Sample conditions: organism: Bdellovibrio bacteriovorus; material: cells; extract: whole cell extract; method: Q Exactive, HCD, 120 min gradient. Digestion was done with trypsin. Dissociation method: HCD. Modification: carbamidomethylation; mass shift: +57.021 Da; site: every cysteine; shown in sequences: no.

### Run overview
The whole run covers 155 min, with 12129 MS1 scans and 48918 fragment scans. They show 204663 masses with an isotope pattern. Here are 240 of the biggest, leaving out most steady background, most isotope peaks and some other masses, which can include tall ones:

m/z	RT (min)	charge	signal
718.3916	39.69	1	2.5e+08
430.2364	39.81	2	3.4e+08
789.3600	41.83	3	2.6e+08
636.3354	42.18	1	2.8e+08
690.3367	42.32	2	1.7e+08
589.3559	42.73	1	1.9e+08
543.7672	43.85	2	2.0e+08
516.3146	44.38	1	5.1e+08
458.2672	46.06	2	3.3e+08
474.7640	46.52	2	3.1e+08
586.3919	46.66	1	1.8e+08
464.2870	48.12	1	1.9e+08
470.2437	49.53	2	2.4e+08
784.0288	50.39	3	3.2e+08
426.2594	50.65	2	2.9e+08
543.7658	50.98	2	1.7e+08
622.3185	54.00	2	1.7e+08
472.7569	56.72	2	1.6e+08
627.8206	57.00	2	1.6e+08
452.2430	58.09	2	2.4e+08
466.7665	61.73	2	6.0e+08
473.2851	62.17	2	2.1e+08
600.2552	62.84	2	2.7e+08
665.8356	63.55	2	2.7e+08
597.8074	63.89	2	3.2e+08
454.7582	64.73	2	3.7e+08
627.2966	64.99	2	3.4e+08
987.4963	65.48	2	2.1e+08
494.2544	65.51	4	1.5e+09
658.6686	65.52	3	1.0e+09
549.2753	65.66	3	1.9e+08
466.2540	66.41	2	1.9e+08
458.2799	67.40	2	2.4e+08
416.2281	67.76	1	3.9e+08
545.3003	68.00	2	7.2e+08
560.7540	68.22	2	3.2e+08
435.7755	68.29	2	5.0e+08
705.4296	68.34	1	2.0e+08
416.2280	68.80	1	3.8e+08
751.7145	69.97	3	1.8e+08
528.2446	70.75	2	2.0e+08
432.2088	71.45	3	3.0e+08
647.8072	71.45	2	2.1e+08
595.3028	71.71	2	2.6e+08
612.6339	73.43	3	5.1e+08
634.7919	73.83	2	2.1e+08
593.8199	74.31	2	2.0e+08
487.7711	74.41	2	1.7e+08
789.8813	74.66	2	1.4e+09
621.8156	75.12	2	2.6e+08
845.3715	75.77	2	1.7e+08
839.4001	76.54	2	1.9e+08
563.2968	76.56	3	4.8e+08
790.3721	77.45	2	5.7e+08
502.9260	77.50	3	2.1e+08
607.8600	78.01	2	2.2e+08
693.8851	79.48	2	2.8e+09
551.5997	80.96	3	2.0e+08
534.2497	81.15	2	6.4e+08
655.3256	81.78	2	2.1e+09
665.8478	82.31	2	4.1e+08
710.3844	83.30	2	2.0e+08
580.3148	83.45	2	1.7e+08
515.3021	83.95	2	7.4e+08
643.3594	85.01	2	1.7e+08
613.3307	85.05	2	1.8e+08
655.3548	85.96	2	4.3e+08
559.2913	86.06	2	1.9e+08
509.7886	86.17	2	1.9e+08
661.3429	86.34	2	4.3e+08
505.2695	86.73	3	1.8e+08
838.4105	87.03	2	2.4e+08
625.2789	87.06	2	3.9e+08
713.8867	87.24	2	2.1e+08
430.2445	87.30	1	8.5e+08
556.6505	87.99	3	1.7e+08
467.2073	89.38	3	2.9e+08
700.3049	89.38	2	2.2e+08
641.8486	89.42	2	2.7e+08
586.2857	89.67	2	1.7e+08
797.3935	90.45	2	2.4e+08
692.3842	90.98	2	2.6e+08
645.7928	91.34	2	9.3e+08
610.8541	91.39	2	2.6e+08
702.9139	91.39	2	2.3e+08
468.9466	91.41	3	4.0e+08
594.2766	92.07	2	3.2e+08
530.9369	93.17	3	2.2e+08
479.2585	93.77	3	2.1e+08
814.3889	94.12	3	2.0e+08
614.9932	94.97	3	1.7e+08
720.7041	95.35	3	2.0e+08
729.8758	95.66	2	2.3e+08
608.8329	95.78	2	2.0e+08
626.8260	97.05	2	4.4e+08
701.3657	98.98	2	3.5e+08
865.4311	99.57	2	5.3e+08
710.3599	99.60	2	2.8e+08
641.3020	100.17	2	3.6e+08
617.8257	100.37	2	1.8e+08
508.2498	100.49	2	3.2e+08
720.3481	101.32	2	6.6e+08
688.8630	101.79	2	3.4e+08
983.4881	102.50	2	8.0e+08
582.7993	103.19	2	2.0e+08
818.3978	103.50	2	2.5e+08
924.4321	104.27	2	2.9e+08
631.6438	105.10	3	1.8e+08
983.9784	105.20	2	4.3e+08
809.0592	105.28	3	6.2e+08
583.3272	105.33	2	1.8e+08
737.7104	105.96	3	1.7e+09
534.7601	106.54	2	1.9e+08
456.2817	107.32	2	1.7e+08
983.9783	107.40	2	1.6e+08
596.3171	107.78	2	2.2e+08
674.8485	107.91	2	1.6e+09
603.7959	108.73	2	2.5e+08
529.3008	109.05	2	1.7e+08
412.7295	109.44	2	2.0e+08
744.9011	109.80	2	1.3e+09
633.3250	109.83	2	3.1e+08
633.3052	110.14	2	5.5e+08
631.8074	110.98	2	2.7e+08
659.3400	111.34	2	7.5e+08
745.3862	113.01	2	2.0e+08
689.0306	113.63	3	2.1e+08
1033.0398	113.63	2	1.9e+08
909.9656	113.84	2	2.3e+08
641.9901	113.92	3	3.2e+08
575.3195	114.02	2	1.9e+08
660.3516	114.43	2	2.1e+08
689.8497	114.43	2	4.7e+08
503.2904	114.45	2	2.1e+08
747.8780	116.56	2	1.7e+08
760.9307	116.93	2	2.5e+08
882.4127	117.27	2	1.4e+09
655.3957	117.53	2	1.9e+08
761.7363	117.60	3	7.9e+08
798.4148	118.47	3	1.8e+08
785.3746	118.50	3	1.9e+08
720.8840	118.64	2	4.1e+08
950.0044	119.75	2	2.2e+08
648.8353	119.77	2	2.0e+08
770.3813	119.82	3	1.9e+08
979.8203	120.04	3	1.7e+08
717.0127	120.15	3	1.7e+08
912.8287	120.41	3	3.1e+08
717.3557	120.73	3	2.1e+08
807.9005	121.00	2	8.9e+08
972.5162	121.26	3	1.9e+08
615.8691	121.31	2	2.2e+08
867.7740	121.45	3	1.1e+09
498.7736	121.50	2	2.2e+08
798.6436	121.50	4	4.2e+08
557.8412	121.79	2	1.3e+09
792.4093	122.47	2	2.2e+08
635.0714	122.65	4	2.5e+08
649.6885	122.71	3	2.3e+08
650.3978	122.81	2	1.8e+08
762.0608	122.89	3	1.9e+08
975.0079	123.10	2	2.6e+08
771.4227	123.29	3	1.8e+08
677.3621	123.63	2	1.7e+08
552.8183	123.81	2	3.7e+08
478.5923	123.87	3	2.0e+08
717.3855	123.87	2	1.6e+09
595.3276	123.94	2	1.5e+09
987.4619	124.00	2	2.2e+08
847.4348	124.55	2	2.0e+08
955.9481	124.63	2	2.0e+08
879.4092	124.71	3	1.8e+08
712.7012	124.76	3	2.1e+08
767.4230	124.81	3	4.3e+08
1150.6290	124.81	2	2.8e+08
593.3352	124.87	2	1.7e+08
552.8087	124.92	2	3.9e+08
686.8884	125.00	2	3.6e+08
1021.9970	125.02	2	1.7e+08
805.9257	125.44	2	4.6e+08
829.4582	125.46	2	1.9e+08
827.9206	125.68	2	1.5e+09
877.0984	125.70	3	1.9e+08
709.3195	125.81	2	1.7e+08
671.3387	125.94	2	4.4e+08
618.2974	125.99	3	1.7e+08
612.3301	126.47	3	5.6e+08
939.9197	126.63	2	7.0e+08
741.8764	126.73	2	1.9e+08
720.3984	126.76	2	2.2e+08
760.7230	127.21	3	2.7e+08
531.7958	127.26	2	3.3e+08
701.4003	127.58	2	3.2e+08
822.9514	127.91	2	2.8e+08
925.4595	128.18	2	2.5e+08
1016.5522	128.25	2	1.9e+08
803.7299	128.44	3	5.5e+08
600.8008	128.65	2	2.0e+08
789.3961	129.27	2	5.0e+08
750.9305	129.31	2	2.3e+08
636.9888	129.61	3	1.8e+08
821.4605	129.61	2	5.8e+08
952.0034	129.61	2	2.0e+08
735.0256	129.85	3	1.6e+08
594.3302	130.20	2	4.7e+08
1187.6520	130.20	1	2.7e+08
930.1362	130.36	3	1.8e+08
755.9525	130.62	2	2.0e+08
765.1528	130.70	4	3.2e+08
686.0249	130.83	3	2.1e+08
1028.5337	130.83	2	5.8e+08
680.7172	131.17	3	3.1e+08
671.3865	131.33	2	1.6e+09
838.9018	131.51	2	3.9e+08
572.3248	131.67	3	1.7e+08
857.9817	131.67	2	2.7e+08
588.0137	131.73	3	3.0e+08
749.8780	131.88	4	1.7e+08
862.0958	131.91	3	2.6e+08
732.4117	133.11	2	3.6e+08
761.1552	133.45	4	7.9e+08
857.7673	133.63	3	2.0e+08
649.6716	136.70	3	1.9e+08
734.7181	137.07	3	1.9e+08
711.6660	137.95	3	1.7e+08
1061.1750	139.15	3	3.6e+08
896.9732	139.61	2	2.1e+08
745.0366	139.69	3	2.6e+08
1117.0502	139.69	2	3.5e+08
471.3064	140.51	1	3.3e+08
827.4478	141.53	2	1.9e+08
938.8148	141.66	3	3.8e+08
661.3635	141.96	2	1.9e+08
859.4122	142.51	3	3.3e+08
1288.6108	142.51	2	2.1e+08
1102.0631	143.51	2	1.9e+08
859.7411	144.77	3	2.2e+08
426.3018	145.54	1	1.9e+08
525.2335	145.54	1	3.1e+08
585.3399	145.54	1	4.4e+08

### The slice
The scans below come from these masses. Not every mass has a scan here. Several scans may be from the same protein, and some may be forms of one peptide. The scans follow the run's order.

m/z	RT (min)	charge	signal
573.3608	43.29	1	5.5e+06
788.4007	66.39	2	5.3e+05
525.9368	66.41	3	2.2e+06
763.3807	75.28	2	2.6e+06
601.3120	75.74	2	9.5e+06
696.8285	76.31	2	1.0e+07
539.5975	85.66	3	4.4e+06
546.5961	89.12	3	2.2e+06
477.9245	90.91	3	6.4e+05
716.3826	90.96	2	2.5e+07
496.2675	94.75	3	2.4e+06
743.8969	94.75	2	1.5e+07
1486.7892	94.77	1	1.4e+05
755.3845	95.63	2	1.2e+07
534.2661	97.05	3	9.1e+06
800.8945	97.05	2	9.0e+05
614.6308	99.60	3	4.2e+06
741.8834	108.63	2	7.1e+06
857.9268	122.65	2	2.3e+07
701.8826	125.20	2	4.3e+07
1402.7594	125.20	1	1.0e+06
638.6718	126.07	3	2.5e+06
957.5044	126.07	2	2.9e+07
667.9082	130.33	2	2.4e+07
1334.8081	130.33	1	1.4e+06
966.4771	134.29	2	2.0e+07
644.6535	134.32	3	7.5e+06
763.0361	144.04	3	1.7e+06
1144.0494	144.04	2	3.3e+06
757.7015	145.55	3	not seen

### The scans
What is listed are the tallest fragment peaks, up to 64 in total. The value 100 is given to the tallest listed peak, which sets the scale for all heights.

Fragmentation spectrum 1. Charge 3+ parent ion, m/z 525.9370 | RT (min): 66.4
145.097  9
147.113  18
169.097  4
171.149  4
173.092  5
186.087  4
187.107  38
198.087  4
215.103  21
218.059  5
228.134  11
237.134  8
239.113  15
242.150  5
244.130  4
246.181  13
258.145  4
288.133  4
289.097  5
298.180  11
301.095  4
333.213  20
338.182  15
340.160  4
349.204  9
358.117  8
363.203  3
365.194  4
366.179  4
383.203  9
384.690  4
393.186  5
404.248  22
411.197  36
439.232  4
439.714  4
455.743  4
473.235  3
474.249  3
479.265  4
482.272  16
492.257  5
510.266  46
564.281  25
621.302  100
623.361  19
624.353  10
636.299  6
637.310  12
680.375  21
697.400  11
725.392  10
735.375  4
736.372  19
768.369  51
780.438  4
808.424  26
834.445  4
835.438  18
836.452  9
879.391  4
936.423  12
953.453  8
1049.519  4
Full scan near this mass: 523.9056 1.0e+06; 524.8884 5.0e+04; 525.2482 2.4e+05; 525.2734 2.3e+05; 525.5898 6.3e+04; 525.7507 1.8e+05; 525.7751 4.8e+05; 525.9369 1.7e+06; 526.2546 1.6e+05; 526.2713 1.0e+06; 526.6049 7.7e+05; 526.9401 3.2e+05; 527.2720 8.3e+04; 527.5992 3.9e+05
Explained peaks:
- y1 +K, 147.113
- y2 +V, 246.181
- y3 +S, 333.213
- y4 +A, 404.248
- y5 +C, 564.281
- y6 +G, 621.302
- y7 +F, 768.369
- y7++, 384.690
- y9 +GQ, 953.453
- b2 +AT, 173.092
- b4 +TH, 411.197
- b5 +V, 510.266
- b7 +LG, 680.375
- b8 +Q, 808.424
- y8-NH3, 879.391
- y8-H2O++, 439.714
- y9-NH3, 936.423
- y10-NH3, 1049.519
- b4-H2O, 393.186
- b5-H2O, 492.257
- a2, 145.097
- a4, 383.203
- a5, 482.272
- a8, 780.438
- int SV-H2O, 169.097
- int GQ, 186.087
- int SV, 187.107
- int GC, 218.059
- int HV, 237.134
- int TH, 239.113
- int ASV, 258.145
- int GCA, 289.097
- int THV, 338.182
- int TTH, 340.160
- int TTHV, 439.232
Match: ATTHVLGQFGCASVK
Probability correct: 99%

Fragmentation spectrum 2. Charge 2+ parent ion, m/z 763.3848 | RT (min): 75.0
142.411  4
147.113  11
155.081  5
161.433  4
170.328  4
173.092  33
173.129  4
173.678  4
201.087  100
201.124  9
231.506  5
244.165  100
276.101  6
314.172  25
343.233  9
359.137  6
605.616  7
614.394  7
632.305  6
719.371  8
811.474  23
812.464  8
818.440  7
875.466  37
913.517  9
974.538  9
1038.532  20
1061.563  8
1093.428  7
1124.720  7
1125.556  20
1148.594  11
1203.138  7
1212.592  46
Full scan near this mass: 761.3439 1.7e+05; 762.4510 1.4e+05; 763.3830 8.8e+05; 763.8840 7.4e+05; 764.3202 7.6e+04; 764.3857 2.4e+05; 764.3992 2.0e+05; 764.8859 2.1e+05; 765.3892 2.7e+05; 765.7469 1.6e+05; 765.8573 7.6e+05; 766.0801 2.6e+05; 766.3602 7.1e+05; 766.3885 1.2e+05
Explained peaks:
- y1 +K, 147.113
- y2 +P, 244.165
- y3 +V, 343.233
- y6 +QM[Oxidation]T, 719.371
- y7 +V, 818.440
- y8 +G, 875.466
- y9 +Y, 1038.532
- y10 +S, 1125.556
- y11 +S, 1212.592
- b2 +AE, 201.087
- b3 +I, 314.172
- y10-CH4SO, 1061.563
- y11-CH4SO, 1148.594
- a2, 173.092
- int IS-CO, 173.129
- int IS, 201.124
- int QM[Oxidation], 276.101
Match: AEISSYGVQM[Oxidation]TVPK
Probability correct: 99%

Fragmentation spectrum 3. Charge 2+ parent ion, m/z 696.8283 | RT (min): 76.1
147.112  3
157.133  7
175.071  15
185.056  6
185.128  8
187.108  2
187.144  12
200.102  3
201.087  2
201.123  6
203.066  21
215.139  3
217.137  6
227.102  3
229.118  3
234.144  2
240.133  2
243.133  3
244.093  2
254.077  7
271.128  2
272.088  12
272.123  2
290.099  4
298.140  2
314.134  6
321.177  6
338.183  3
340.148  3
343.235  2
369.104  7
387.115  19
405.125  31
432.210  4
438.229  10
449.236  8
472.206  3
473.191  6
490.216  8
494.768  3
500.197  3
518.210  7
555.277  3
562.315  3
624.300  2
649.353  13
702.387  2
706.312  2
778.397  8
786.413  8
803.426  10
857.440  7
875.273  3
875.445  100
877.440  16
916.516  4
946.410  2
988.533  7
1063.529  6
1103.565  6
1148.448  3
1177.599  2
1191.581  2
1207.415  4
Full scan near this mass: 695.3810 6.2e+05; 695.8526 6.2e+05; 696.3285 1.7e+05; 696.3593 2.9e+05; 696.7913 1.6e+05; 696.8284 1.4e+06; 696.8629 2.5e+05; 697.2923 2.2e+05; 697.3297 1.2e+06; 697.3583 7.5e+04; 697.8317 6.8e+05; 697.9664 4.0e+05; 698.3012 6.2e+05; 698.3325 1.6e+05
Explained peaks:
- y1 +K, 147.112
- y2 +S, 234.144
- y3 +S, 321.177
- y4 +Q, 449.236
- y5 +L, 562.315
- y6 +S, 649.353
- y7 +E, 778.397
- y8 +P, 875.445
- y8++, 438.229
- y9 +L, 988.533
- y9++, 494.768
- y10 +D, 1103.565
- b2 +DS, 203.066
- b3 +S, 290.099
- b4 +D, 405.125
- b5 +L, 518.210
- y4-NH3, 432.210
- y8-H2O, 857.440
- b2-H2O, 185.056
- b3-H2O, 272.088
- b4-H2O, 387.115
- b5-H2O, 500.197
- a2, 175.071
- a5, 490.216
- int SL, 201.123
- int PE, 227.102
- int DL, 229.118
- int PES, 314.134
- int PESLQ, 555.277
Match: DSSDLPESLQSSK
Probability correct: 99%

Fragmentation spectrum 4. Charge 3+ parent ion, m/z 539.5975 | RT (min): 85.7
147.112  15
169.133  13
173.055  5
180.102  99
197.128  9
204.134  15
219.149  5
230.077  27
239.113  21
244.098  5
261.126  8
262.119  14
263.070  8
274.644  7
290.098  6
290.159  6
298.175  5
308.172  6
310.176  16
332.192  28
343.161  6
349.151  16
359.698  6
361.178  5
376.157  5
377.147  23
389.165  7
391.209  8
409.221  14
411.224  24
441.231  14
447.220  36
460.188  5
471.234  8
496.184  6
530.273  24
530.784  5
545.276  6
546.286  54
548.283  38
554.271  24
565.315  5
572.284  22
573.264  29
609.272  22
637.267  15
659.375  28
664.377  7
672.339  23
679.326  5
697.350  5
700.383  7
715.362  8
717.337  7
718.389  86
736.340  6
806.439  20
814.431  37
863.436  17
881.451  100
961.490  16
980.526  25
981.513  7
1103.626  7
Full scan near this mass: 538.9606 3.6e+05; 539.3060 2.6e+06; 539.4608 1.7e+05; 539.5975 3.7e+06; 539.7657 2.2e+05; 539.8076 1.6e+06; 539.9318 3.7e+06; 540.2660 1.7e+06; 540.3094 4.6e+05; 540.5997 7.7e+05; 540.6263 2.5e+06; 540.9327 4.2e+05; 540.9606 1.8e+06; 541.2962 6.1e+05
Explained peaks:
- y1 +K, 147.112
- y2 +Y, 310.176
- y3 +T, 411.224
- y4 +H, 548.283
- y4++, 274.644
- y6 +GI, 718.389
- y6++, 359.698
- y7 +Y, 881.451
- y7++, 441.231
- y8 +V, 980.526
- b2 +LM[Oxidation], 261.126
- b3 +D, 376.157
- b6 +GGF, 637.267
- b7 +V, 736.340
- y4-H2O, 530.273
- y6-H2O, 700.383
- y7-H2O, 863.436
- b2-CH4SO, 197.128
- b6-CH4SO, 573.264
- b7-CH4SO, 672.339
- a6, 609.272
- int DGG, 230.077
- int GGF, 262.119
- int GIH, 308.172
- int DGGF, 377.147
- int GIHT, 409.221
- int YGIH, 471.234
Match: LM[Oxidation]DGGFVYGIHTYK
Probability correct: 99%

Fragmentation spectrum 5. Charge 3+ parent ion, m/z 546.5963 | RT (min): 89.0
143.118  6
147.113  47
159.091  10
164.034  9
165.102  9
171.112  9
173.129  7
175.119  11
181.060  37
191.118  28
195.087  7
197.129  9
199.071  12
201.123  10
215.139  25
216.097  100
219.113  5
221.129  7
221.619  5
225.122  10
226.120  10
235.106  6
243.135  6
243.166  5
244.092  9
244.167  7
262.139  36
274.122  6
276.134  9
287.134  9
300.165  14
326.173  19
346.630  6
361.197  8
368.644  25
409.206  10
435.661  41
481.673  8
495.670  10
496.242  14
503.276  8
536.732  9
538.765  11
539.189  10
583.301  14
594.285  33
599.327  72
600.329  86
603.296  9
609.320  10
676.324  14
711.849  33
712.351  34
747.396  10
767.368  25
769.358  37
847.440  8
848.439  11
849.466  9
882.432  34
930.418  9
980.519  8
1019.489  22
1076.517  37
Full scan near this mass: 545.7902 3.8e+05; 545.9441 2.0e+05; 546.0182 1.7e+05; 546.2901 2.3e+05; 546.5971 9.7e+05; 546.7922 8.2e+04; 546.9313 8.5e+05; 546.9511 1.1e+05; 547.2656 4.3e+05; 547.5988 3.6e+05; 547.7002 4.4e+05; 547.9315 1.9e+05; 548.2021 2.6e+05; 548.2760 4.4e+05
Explained peaks:
- y1 +K, 147.113
- y2 +D, 262.139
- y3 +F, 409.206
- y4 +S, 496.242
- y5 +I, 609.320
- y6 +C, 769.358
- y7 +L, 882.432
- y8 +H, 1019.489
- y9 +G, 1076.517
- y9++, 538.765
- y11++ +FQ, 676.324
- y12++ +A, 711.849
- b2 +SQ, 216.097
- b3 +A, 287.134
- y10-NH3++, 594.285
- y13-NH3++, 767.368
- b2-NH3, 199.071
- int IS-CO, 173.129
- int AF-CO, 191.118
- int GH, 195.087
- int IS, 201.123
- int AF, 219.113
- int SF, 235.106
- int LC, 274.122
- int FQ, 276.134
- y12++ isotope, 712.351
Match: SQAFQGHLCISFDK
Probability correct: 99%

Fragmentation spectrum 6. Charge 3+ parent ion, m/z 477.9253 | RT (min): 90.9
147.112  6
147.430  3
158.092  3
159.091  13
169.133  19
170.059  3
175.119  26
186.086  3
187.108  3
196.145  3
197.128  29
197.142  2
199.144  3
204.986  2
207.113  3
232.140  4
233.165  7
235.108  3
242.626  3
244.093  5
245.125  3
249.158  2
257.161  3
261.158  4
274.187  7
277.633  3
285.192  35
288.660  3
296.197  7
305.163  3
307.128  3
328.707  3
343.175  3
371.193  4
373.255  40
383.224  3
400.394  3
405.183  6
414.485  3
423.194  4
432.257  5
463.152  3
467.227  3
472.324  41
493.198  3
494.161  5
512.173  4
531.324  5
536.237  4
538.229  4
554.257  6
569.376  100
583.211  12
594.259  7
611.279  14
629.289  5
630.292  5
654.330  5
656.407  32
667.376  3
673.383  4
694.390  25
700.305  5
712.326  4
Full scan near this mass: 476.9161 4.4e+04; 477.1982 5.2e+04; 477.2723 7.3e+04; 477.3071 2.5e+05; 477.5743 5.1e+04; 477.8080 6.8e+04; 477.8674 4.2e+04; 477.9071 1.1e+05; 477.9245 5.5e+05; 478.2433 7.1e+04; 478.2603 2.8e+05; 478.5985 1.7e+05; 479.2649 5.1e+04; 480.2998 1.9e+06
Explained peaks:
- y1 +R, 175.119
- y2 +V, 274.187
- y3 +V, 373.255
- y4 +V, 472.324
- y5 +P, 569.376
- y5++, 285.192
- y6 +S, 656.407
- y6++, 328.707
- b3 +QLE, 371.193
- b6 +NSG, 629.289
- y1-NH3, 158.092
- y2-NH3, 257.161
- b4-H2O, 467.227
- b5-H2O, 554.257
- b6-H2O, 611.279
- int PV-CO, 169.133
- int PV, 197.128
- int VV, 199.144
- int FS-CO, 207.113
- int FS, 235.108
- int EN, 244.093
- int PVV, 296.197
Match: QLENSGFSPVVVR
Probability correct: 99%

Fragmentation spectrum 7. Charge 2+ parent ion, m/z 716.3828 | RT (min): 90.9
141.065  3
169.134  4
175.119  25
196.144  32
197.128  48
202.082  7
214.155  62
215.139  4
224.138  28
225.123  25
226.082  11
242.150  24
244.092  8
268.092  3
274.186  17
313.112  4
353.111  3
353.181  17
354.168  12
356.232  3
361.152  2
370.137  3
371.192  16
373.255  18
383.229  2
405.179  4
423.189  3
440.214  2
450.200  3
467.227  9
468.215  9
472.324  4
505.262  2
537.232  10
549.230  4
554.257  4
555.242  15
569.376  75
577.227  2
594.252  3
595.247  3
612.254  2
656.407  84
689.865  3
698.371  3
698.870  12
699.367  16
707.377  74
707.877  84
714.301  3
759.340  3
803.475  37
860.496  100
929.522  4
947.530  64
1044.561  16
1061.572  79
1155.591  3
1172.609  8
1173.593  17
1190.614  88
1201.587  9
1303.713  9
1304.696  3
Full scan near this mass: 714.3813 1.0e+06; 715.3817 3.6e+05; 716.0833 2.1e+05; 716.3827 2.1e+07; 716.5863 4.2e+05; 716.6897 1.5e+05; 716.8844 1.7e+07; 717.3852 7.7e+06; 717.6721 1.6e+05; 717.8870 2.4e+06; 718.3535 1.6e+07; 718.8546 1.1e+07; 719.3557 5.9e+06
The same neutral mass as scan 6, in a different charge state and at about the same time. Shared peaks include that scan's b3, y1, y2, y3, y4, y5 and y6.
Explained peaks:
- y1 +R, 175.119
- y2 +V, 274.186
- y3 +V, 373.255
- y4 +V, 472.324
- y5 +P, 569.376
- y6 +S, 656.407
- y7 +F, 803.475
- y8 +G, 860.496
- y9 +S, 947.530
- y10 +N, 1061.572
- y11 +E, 1190.614
- b2 +QL, 242.150
- b3 +E, 371.192
- y3-NH3, 356.232
- y9-H2O, 929.522
- y11-H2O, 1172.609
- y11-NH3, 1173.593
- b2-H2O, 224.138
- b2-NH3, 225.123
- b3-H2O, 353.181
- b3-NH3, 354.168
- b4-H2O, 467.227
- b5-H2O, 554.257
- b5-NH3, 555.242
- a2, 214.155
- parent-H2O++, 707.377
- int PV-CO, 169.134
- int PV, 197.128
- int NS, 202.082
- int EN-H2O, 226.082
- int EN, 244.092
- int SPVV, 383.229
- parent-H2O++ isotope, 707.877
Match: QLENSGFSPVVVR
Probability correct: 99%

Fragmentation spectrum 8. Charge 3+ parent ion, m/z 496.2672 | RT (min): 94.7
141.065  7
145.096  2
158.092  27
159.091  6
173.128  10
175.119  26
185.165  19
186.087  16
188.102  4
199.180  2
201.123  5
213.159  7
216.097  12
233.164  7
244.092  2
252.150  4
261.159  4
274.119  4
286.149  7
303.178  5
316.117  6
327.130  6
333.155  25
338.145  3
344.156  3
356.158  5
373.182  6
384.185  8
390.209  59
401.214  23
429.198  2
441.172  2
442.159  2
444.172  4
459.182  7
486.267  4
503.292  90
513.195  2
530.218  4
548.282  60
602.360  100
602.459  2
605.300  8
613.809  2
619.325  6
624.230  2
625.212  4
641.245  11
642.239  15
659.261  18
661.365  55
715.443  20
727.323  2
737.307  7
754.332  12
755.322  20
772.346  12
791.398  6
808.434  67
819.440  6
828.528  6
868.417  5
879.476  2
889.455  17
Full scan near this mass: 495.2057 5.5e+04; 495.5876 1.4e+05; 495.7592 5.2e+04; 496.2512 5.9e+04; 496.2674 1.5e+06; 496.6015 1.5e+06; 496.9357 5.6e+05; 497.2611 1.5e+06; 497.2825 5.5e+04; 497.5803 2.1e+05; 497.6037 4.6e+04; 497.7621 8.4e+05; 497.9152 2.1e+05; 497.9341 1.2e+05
Explained peaks:
- y1 +R, 175.119
- y2 +Q, 303.178
- y3 +S, 390.209
- y4 +I, 503.292
- y4++, 252.150
- y5 +V, 602.360
- y6 +I, 715.443
- y7 +L, 828.528
- b2 +NT, 216.097
- b3 +Q, 344.156
- b4 +D, 459.182
- b5 +A, 530.218
- b6 +E, 659.261
- b7 +L, 772.346
- y1-NH3, 158.092
- y2-NH3, 286.149
- y3-NH3, 373.182
- y4-NH3, 486.267
- b3-NH3, 327.130
- b4-H2O, 441.172
- b4-NH3, 442.159
- b5-NH3, 513.195
- b6-H2O, 641.245
- b6-NH3, 642.239
- b7-H2O, 754.332
- b7-NH3, 755.322
- a2, 188.102
- int IS-CO, 173.128
- int IV-CO, 185.165
- int IS, 201.123
- int IV, 213.159
- int QD, 244.092
- int DAEL, 429.198
- int QDAE, 444.172
Match: NTQDAELIVISQR
Probability correct: 99%

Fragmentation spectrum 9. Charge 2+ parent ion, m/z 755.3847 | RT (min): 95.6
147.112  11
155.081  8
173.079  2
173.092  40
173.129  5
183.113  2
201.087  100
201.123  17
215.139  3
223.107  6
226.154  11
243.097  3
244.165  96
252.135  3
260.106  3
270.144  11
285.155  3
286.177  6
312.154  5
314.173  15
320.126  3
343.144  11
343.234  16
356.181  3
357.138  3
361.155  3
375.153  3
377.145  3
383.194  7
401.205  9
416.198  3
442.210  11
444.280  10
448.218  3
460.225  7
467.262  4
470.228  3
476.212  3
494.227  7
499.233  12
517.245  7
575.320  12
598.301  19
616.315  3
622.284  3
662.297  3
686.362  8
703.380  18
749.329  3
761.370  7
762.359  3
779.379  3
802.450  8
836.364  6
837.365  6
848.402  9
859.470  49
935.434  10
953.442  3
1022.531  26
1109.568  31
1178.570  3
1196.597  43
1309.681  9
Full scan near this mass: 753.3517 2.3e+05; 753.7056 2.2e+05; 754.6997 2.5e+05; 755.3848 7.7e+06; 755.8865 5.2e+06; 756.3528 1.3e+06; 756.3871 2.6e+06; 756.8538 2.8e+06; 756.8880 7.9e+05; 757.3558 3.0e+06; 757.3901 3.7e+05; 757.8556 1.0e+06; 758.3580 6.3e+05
Against scan 2, the neutral mass is about 16.00 Da lighter. The peaks in common include scan 2's b2, b3, y1, y2 and y3. Shifted by that mass: scan 2's y6 to 703.380, y7 to 802.450, y8 to 859.470, y9 to 1022.531, y10 to 1109.568.
Explained peaks:
- y1 +K, 147.112
- y2 +P, 244.165
- y3 +V, 343.234
- y4 +T, 444.280
- y5 +M, 575.320
- y6 +Q, 703.380
- y7 +V, 802.450
- y8 +G, 859.470
- y9 +Y, 1022.531
- y10 +S, 1109.568
- y11 +S, 1196.597
- y12 +I, 1309.681
- b2 +AE, 201.087
- b3 +I, 314.173
- b4 +S, 401.205
- y2-H2O, 226.154
- b4-H2O, 383.194
- b5-H2O, 470.228
- a2, 173.092
- a3, 286.177
- int IS-CO, 173.129
- int IS-H2O, 183.113
- int IS, 201.123
- int QM, 260.106
- int GVQ, 285.155
- int QMT-H2O, 343.144
- int QMT, 361.155
- int GVQM, 416.198
- int YGVQ, 448.218
- int VQMT, 460.225
Match: AEISSYGVQMTVPK
Probability correct: 99%

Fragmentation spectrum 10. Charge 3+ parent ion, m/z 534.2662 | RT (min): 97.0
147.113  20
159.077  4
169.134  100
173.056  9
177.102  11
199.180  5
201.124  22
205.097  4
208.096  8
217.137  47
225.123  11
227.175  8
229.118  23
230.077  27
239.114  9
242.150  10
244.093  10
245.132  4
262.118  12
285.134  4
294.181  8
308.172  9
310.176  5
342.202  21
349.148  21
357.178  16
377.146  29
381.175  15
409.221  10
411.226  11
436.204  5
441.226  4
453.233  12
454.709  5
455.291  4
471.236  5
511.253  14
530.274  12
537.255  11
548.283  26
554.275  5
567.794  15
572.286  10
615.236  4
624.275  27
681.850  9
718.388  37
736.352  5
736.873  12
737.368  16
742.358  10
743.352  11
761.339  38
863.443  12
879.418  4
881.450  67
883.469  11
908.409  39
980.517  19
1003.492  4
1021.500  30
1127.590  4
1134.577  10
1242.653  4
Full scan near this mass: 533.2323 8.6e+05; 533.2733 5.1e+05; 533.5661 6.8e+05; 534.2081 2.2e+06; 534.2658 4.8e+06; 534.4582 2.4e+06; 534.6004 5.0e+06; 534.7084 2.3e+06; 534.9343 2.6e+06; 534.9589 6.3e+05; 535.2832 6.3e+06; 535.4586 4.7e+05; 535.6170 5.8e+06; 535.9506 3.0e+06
Against scan 4, the neutral mass is about 15.99 Da lighter. Shared peaks include that scan's y1, y2, y3, y4, y6, y7, y7++ and y8. Moved by the same mass: scan 4's b2 to 245.132.
Explained peaks:
- y1 +K, 147.113
- y2 +Y, 310.176
- y3 +T, 411.226
- y4 +H, 548.283
- y6 +GI, 718.388
- y7 +Y, 881.450
- y7++, 441.226
- y8 +V, 980.517
- y9 +F, 1127.590
- b2 +LM, 245.132
- y4-H2O, 530.274
- y7-H2O, 863.443
- a2, 217.137
- int DGG, 230.077
- int GGF, 262.118
- int GIH, 308.172
- int DGGF, 377.146
- int GIHT, 409.221
- int YGIH, 471.236
Match: LMDGGFVYGIHTYK
Probability correct: 99%

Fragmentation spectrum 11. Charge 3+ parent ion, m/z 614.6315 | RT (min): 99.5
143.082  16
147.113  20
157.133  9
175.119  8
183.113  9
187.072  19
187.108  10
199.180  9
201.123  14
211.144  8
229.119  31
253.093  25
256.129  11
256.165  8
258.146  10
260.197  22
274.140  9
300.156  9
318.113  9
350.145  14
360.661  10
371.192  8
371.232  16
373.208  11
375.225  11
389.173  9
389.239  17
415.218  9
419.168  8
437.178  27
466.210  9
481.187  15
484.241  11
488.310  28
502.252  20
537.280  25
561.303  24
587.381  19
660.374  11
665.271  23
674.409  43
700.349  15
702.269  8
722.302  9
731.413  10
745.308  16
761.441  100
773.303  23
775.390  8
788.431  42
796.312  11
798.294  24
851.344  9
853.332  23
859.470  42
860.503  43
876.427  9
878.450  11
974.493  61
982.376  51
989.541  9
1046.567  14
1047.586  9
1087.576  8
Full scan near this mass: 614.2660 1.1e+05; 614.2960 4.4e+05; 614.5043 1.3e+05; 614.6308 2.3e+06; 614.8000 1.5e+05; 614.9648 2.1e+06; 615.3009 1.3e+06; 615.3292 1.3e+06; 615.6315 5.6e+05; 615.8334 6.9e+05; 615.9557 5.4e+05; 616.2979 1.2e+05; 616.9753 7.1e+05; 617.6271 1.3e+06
Explained peaks:
- y1 +K, 147.113
- y2 +I, 260.197
- y3 +E, 389.239
- y4 +V, 488.310
- y5 +V, 587.381
- y6 +S, 674.409
- y7 +S, 761.441
- y8 +V, 860.503
- y10 +GE, 1046.567
- b4, 437.178
- b6 +PM, 665.271
- b7 +M, 796.312
- b8 +G, 853.332
- b9 +E, 982.376
- y3-H2O, 371.232
- b4-H2O, 419.168
- int GE, 187.072
- int VS, 187.108
- int EV-CO, 201.123
- int EV, 229.119
- int HD, 253.093
- int VSS-H2O, 256.129
- int VSS, 274.140
- int MGE, 318.113
- int PHD, 350.145
- int VSSV, 373.208
- int SVVE, 415.218
- int HDPM, 481.187
Match: SPHDPMMGEVSSVVEIK
Probability correct: 99%
Another precursor seems to contribute: AALDAGAVWVEK (2+, m/z 615.33): b2 143.082, b3 256.165, b4 371.192, y3 375.225, y4 561.303, y5 660.374, y6 731.413, y7 788.431, y8 859.470, y9 974.493, y10 1087.576

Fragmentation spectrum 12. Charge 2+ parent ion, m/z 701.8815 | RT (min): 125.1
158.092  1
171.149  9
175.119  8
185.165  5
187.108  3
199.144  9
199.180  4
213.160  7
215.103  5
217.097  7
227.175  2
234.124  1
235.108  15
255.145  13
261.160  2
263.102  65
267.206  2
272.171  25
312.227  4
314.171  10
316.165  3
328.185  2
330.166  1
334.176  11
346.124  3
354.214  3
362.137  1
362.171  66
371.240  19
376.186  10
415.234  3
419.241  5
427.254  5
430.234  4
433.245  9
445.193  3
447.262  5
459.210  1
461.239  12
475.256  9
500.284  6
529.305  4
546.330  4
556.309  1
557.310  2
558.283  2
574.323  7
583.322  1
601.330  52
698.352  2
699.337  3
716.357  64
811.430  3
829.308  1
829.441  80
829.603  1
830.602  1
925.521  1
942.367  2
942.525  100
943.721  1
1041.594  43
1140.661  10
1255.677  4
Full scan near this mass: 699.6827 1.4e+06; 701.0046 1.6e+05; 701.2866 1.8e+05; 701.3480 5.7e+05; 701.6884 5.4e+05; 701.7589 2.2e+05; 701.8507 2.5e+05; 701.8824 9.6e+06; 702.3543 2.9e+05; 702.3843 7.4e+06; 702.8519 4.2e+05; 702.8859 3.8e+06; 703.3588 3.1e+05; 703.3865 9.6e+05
Explained peaks:
- y1 +R, 175.119
- y2 +P, 272.171
- y3 +V, 371.240
- y4 +E, 500.284
- y5 +T, 601.330
- y6 +D, 716.357
- y7 +I, 829.441
- y8 +L, 942.525
- y9 +V, 1041.594
- y10 +V, 1140.661
- y11 +D, 1255.677
- b2 +FD, 263.102
- b3 +V, 362.171
- b4 +V, 461.239
- b5 +L, 574.323
- y1-NH3, 158.092
- y2-NH3, 255.145
- y3-NH3, 354.214
- y5-H2O, 583.322
- y6-H2O, 698.352
- y6-NH3, 699.337
- y7-H2O, 811.430
- b5-H2O, 556.309
- a2, 235.108
- a3, 334.176
- a4, 433.245
- a5, 546.330
- int VV-CO, 171.149
- int VL-CO, 185.165
- int DV-CO, 187.108
- int VV, 199.144
- int LI-CO, 199.180
- int VL, 213.160
- int DV, 215.103
- int LI, 227.175
- int VVL, 312.227
- int DVV, 314.171
- int IDT, 330.166
- int DTE, 346.124
- int DVVL, 427.254
- int DTEV, 445.193
- int IDTE, 459.210
Match: FDVVLIDTEVPR
Probability correct: 99%

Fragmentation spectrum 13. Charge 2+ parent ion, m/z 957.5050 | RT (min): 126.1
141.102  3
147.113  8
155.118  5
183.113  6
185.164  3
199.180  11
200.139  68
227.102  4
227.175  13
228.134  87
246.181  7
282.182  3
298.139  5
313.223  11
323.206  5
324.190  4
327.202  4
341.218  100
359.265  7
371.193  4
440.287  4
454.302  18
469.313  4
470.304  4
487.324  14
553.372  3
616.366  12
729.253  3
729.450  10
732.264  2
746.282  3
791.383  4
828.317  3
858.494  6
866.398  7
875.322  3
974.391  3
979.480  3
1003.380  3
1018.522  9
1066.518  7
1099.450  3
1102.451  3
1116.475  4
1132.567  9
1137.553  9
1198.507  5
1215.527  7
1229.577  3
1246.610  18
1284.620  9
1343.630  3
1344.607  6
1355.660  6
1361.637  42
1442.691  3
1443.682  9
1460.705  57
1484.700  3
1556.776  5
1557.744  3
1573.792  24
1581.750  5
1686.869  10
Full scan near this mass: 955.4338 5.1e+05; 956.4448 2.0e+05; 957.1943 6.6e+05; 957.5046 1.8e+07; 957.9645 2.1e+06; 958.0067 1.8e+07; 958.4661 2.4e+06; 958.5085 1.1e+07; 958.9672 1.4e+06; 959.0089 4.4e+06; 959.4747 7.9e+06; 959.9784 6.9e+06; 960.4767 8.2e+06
Explained peaks:
- y1 +K, 147.113
- y2 +V, 246.181
- y3 +L, 359.265
- y4 +Q, 487.324
- y5 +E, 616.366
- y6 +L, 729.450
- y7 +E, 858.494
- y8 +C, 1018.522
- y9 +N, 1132.567
- y10 +N, 1246.610
- y11 +D, 1361.637
- y12 +V, 1460.705
- y13 +I, 1573.792
- y14 +L, 1686.869
- b2 +NI, 228.134
- b3 +L, 341.218
- b4 +I, 454.302
- b5 +V, 553.372
- y4-H2O, 469.313
- y10-NH3, 1229.577
- y11-H2O, 1343.630
- y11-NH3, 1344.607
- y12-H2O, 1442.691
- y12-NH3, 1443.682
- y13-NH3, 1556.776
- b3-H2O, 323.206
- b3-NH3, 324.190
- a2, 200.139
- a3, 313.223
- int IL-CO, 199.180
- int IL, 227.175
- int LEQ, 371.193
Match: NILIVDNNCELEQLVK
Probability correct: 99%

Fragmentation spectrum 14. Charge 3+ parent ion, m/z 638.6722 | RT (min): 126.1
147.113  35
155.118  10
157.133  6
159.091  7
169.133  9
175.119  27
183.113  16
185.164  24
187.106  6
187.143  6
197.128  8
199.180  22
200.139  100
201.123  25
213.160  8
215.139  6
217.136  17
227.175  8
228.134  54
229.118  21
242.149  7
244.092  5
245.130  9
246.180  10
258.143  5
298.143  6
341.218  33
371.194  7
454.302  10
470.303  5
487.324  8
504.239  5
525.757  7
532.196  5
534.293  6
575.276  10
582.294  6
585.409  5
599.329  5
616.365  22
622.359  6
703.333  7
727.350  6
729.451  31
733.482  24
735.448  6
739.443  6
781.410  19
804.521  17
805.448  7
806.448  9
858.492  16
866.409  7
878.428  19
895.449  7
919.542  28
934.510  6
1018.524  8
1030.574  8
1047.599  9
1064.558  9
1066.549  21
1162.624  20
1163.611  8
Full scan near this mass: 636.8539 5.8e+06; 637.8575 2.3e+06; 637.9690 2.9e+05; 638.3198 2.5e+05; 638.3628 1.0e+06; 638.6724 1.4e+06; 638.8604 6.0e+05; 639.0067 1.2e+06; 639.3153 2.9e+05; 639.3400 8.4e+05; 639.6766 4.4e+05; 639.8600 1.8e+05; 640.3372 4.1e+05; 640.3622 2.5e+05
Same neutral mass as scan 13, at another charge and at about the same time. Recurring here: that scan's b4, y1, y2, y4, y5, y6, y7 and y8.
Explained peaks:
- y1 +K, 147.113
- y2 +V, 246.180
- y4 +QL, 487.324
- y5 +E, 616.365
- y6 +L, 729.451
- y7 +E, 858.492
- y8 +C, 1018.524
- b2 +NI, 228.134
- b3 +L, 341.218
- b4 +I, 454.302
- a2, 200.139
- int LEQ, 371.194
Match: NILIVDNNCELEQLVK
Probability correct: 99%

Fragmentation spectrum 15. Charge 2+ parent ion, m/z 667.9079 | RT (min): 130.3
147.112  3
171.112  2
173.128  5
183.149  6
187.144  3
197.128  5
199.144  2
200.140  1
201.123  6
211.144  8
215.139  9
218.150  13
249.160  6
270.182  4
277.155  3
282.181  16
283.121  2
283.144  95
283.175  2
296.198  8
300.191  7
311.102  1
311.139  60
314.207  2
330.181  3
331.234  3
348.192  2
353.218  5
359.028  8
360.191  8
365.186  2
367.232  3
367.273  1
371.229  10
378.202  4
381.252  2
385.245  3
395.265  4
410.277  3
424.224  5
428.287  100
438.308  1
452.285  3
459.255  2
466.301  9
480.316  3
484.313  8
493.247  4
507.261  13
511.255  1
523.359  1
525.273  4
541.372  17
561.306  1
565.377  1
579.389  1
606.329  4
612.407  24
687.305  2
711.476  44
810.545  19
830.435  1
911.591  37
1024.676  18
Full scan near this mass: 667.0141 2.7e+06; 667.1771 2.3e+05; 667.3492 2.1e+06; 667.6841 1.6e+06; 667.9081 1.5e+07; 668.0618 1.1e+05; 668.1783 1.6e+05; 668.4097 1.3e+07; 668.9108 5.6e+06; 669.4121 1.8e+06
Explained peaks:
- y1 +K, 147.112
- y2 +A, 218.150
- y3 +L, 331.234
- y4 +P, 428.287
- y5 +L, 541.372
- y6 +A, 612.407
- y7 +V, 711.476
- y8 +V, 810.545
- y9 +T, 911.591
- y10 +I, 1024.676
- b2 +FY, 311.139
- b3 +I, 424.224
- b4 +T, 525.273
- y2-H2O, 200.140
- y2-NH3, 201.123
- y3-NH3, 314.207
- y4-H2O, 410.277
- b4-H2O, 507.261
- b5-H2O, 606.329
- a2, 283.144
- int VA, 171.112
- int LP-CO, 183.149
- int IT-CO, 187.144
- int IT-H2O, 197.128
- int VV, 199.144
- int LP, 211.144
- int IT, 215.139
- int YI-CO, 249.160
- int VVA, 270.182
- int YI, 277.155
- int ALP, 282.181
- int TVV, 300.191
- int YIT-H2O, 360.191
- int TVVA, 371.229
- int YIT, 378.202
- int VALP, 381.252
- int ALPL, 395.265
Match: FYITVVALPLAK
Probability correct: 99%

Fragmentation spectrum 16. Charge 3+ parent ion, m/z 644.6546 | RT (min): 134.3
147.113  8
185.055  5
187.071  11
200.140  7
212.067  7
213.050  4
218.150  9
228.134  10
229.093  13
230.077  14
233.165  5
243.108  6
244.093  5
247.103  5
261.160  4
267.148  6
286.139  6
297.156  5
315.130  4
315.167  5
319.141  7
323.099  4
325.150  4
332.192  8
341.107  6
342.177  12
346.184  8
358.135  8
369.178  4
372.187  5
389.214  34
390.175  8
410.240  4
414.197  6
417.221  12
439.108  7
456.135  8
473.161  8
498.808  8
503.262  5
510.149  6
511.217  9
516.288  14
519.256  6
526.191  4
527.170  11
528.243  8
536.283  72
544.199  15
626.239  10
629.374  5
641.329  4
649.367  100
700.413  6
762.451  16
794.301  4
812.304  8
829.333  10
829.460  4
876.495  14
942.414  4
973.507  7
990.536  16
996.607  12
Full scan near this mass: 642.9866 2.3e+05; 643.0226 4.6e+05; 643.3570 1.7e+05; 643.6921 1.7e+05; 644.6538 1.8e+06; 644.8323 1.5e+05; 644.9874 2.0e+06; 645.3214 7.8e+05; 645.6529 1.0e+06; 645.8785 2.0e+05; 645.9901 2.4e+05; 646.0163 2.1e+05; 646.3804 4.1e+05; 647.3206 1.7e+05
Explained peaks:
- y1 +K, 147.113
- y2 +A, 218.150
- y3 +N, 332.192
- y4 +G, 389.214
- y5 +F, 536.283
- y6 +I, 649.367
- y7 +I, 762.451
- y8 +N, 876.495
- y9 +N, 990.536
- b2 +DN, 230.077
- b3 +Q, 358.135
- b4 +D, 473.161
- b5 +A, 544.199
- b8 +VGE, 829.333
- b9 +I, 942.414
- y2-H2O, 200.140
- y3-NH3, 315.167
- y4-NH3, 372.187
- y5-NH3, 519.256
- y9-NH3, 973.507
- b2-H2O, 212.067
- b2-NH3, 213.050
- b3-NH3, 341.107
- b4-NH3, 456.135
- b5-H2O, 526.191
- b5-NH3, 527.170
- b6-NH3, 626.239
- b8-NH3, 812.304
- int DA, 187.071
- int IN, 228.134
- int NN, 229.093
- int IF-CO, 233.165
- int NQ, 243.108
- int QD, 244.093
- int IF, 261.160
- int DAV, 286.139
- int QDA, 315.130
- int FGN, 319.141
- int INN, 342.177
- int FGNA, 390.175
- int QDAV, 414.197
Match: DNQDAVGEINNIIFGNAK
Probability correct: 99%

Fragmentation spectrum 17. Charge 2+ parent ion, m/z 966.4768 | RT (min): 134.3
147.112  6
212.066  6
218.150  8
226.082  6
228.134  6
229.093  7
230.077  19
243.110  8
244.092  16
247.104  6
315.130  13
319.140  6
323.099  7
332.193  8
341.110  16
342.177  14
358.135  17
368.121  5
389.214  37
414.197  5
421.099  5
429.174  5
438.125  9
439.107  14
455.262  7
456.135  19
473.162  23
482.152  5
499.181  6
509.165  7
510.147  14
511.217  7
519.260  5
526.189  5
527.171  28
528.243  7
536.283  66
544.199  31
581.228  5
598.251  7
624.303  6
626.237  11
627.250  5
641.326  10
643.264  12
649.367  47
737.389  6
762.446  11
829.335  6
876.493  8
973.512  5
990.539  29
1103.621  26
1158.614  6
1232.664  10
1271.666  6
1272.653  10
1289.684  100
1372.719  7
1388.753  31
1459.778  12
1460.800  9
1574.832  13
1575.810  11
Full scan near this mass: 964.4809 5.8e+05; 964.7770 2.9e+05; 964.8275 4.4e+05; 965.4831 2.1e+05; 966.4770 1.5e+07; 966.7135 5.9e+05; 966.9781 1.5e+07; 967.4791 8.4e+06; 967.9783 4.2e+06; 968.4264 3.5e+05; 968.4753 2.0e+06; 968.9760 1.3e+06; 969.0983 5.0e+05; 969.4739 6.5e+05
Same neutral mass as scan 16, at another charge and at about the same time. Recurring here: scan 16's y2, y3, y4, y5, y6, y7, y8 and y9.
Explained peaks:
- y1 +K, 147.112
- y2 +A, 218.150
- y3 +N, 332.193
- y4 +G, 389.214
- y5 +F, 536.283
- y6 +I, 649.367
- y7 +I, 762.446
- y8 +N, 876.493
- y9 +N, 990.539
- y10 +I, 1103.621
- y11 +E, 1232.664
- y12 +G, 1289.684
- y13 +V, 1388.753
- y14 +A, 1459.778
- b2 +DN, 230.077
- b3 +Q, 358.135
- b4 +D, 473.162
- b5 +A, 544.199
- b6 +V, 643.264
- b8 +GE, 829.335
- y5-NH3, 519.260
- y9-NH3, 973.512
- y12-H2O, 1271.666
- y12-NH3, 1272.653
- b2-H2O, 212.066
- b3-NH3, 341.110
- b4-NH3, 456.135
- b5-H2O, 526.189
- b5-NH3, 527.171
- b6-NH3, 626.237
- int IN, 228.134
- int NN, 229.093
- int NQ, 243.110
- int QD, 244.092
- int QDA, 315.130
- int FGN, 319.140
- int INN, 342.177
- int QDAV, 414.197
- int NQDA, 429.174
- int INNI, 455.262
Match: DNQDAVGEINNIIFGNAK
Probability correct: 99%

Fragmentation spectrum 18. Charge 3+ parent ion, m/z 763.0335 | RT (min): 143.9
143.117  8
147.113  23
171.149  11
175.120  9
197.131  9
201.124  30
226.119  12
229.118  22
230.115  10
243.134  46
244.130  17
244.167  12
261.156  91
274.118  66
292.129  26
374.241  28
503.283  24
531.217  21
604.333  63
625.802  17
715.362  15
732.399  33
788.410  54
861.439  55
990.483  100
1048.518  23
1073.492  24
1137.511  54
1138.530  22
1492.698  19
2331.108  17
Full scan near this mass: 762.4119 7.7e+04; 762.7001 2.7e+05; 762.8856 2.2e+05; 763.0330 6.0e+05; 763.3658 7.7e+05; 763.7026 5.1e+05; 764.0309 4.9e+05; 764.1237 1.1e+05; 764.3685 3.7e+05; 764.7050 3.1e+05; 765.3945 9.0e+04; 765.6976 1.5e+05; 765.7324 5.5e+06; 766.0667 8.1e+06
Explained peaks:
- y1 +K, 147.113
- y2 +N, 261.156
- y3 +L, 374.241
- y4 +E, 503.283
- y5 +T, 604.333
- y7 +EQ, 861.439
- y8 +E, 990.483
- y9 +M[Oxidation], 1137.511
- y10++ +L, 625.802
- b3 +GSF, 292.129
- b7, 732.399
- y2-NH3, 244.130
- y6-NH3, 715.362
- b3-H2O, 274.118
- int EV-CO, 201.124
- int EV, 229.118
- int QT, 230.115
- int LE, 243.134
Match: GSFLEVVSSMLM[Oxidation]EEQTELNK
Probability correct: 99%

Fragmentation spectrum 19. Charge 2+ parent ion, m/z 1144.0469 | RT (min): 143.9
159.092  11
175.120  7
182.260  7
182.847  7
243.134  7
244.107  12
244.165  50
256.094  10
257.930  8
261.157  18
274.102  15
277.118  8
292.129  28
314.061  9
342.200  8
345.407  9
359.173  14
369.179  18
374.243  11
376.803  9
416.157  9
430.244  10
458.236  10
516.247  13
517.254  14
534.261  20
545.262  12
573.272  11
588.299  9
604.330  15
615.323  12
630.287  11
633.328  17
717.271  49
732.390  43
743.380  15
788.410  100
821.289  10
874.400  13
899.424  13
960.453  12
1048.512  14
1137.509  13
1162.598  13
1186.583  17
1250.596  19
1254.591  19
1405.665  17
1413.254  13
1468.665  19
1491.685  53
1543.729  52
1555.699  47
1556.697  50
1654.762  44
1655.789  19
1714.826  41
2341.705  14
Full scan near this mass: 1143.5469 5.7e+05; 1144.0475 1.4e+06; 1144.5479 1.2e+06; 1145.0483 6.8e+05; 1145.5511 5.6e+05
Same neutral mass as scan 18, at another charge and at about the same time. Shared peaks include that scan's b3, b7, y2, y3, y5 and y9.
Explained peaks:
- y2 +NK, 261.157
- y3 +L, 374.243
- y5 +TE, 604.330
- y9, 1137.509
- y10 +L, 1250.596
- y12 +SM, 1468.665
- y14 +VS, 1654.762
- b3 +GSF, 292.129
- b5 +LE, 534.261
- b6 +V, 633.328
- b7 +V, 732.390
- b14, 1555.699
- b5-H2O, 516.247
- b6-H2O, 615.323
- int LEV, 342.200
- b14 isotope, 1556.697
Match: GSFLEVVSSMLM[Oxidation]EEQTELNK
Probability correct: 99%

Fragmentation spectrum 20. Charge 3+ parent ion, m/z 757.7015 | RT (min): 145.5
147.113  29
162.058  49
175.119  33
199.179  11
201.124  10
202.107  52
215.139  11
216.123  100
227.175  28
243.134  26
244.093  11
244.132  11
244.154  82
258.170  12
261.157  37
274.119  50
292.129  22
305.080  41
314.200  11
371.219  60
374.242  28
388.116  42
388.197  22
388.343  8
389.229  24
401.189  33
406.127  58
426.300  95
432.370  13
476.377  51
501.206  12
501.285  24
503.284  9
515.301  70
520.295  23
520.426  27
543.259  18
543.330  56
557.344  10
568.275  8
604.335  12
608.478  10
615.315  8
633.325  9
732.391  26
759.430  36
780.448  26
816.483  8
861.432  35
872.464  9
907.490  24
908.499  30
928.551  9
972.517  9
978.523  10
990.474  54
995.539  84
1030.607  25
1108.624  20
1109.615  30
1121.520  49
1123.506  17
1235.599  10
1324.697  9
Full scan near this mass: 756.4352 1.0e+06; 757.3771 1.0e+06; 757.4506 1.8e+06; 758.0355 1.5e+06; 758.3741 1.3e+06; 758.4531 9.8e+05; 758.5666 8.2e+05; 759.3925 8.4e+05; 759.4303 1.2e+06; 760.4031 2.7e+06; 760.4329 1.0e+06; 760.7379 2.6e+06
Compared with scan 18, the neutral mass is about 16.00 Da lighter. Shared peaks include that scan's b7, y1, y2, y3, y4, y5, y7 and y8. Moved by the same mass: that scan's y9 to 1121.520.
Explained peaks:
- y1 +K, 147.113
- y2 +N, 261.157
- y3 +L, 374.242
- y4 +E, 503.284
- y5 +T, 604.335
- y7 +EQ, 861.432
- y8 +E, 990.474
- y9 +M, 1121.520
- b3 +GSF, 292.129
- b6 +LEV, 633.325
- b7 +V, 732.391
- y2-NH3, 244.132
- b3-H2O, 274.119
- b6-H2O, 615.315
Match: GSFLEVVSSMLMEEQTELNK
Probability correct: 99%

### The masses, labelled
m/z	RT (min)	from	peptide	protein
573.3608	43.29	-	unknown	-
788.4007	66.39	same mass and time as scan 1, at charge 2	ATTHVLGQFGCASVK	Putative transcriptional regulator (Q6MIQ0)
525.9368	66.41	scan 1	ATTHVLGQFGCASVK	Putative transcriptional regulator (Q6MIQ0)
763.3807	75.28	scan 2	AEISSYGVQM[Oxidation]TVPK	Putative transcriptional regulator (Q6MIQ0)
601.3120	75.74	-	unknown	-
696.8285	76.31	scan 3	DSSDLPESLQSSK	Putative transcriptional regulator (Q6MIQ0)
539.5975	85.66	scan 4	LM[Oxidation]DGGFVYGIHTYK	Putative transcriptional regulator (Q6MIQ0)
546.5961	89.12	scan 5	SQAFQGHLCISFDK	Putative transcriptional regulator (Q6MIQ0)
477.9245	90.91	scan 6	QLENSGFSPVVVR	Putative transcriptional regulator (Q6MIQ0)
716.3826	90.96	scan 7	QLENSGFSPVVVR	Putative transcriptional regulator (Q6MIQ0)
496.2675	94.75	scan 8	NTQDAELIVISQR	Putative transcriptional regulator (Q6MIQ0)
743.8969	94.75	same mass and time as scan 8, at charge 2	NTQDAELIVISQR	Putative transcriptional regulator (Q6MIQ0)
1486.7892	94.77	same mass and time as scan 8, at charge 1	NTQDAELIVISQR	Putative transcriptional regulator (Q6MIQ0)
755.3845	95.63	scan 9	AEISSYGVQMTVPK	Putative transcriptional regulator (Q6MIQ0)
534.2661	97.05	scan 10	LMDGGFVYGIHTYK	Putative transcriptional regulator (Q6MIQ0)
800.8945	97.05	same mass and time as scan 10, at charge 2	LMDGGFVYGIHTYK	Putative transcriptional regulator (Q6MIQ0)
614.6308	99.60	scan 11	SPHDPMMGEVSSVVEIK	Putative transcriptional regulator (Q6MIQ0)
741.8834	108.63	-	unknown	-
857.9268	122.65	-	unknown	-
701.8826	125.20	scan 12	FDVVLIDTEVPR	Putative transcriptional regulator (Q6MIQ0)
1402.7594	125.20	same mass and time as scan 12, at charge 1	FDVVLIDTEVPR	Putative transcriptional regulator (Q6MIQ0)
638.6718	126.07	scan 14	NILIVDNNCELEQLVK	Putative transcriptional regulator (Q6MIQ0)
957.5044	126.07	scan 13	NILIVDNNCELEQLVK	Putative transcriptional regulator (Q6MIQ0)
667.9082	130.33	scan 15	FYITVVALPLAK	Putative transcriptional regulator (Q6MIQ0)
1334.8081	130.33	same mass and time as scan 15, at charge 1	FYITVVALPLAK	Putative transcriptional regulator (Q6MIQ0)
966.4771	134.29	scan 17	DNQDAVGEINNIIFGNAK	Putative transcriptional regulator (Q6MIQ0)
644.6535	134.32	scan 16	DNQDAVGEINNIIFGNAK	Putative transcriptional regulator (Q6MIQ0)
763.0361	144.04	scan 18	GSFLEVVSSMLM[Oxidation]EEQTELNK	Putative transcriptional regulator (Q6MIQ0)
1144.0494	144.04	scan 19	GSFLEVVSSMLM[Oxidation]EEQTELNK	Putative transcriptional regulator (Q6MIQ0)
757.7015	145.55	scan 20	GSFLEVVSSMLMEEQTELNK	Putative transcriptional regulator (Q6MIQ0)

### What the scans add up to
- Scans 1, 2, 3, 4, 5, 6, 7, 8, 9, 10, 11, 12, 13, 14, 15, 16, 17, 18, 19 and 20: 13 peptides of Putative transcriptional regulator (Bd3101, Q6MIQ0). These scans cover residues 14-29, 35-47, 63-114, 167-181, 189-271 and 300-311 of its 313 residues.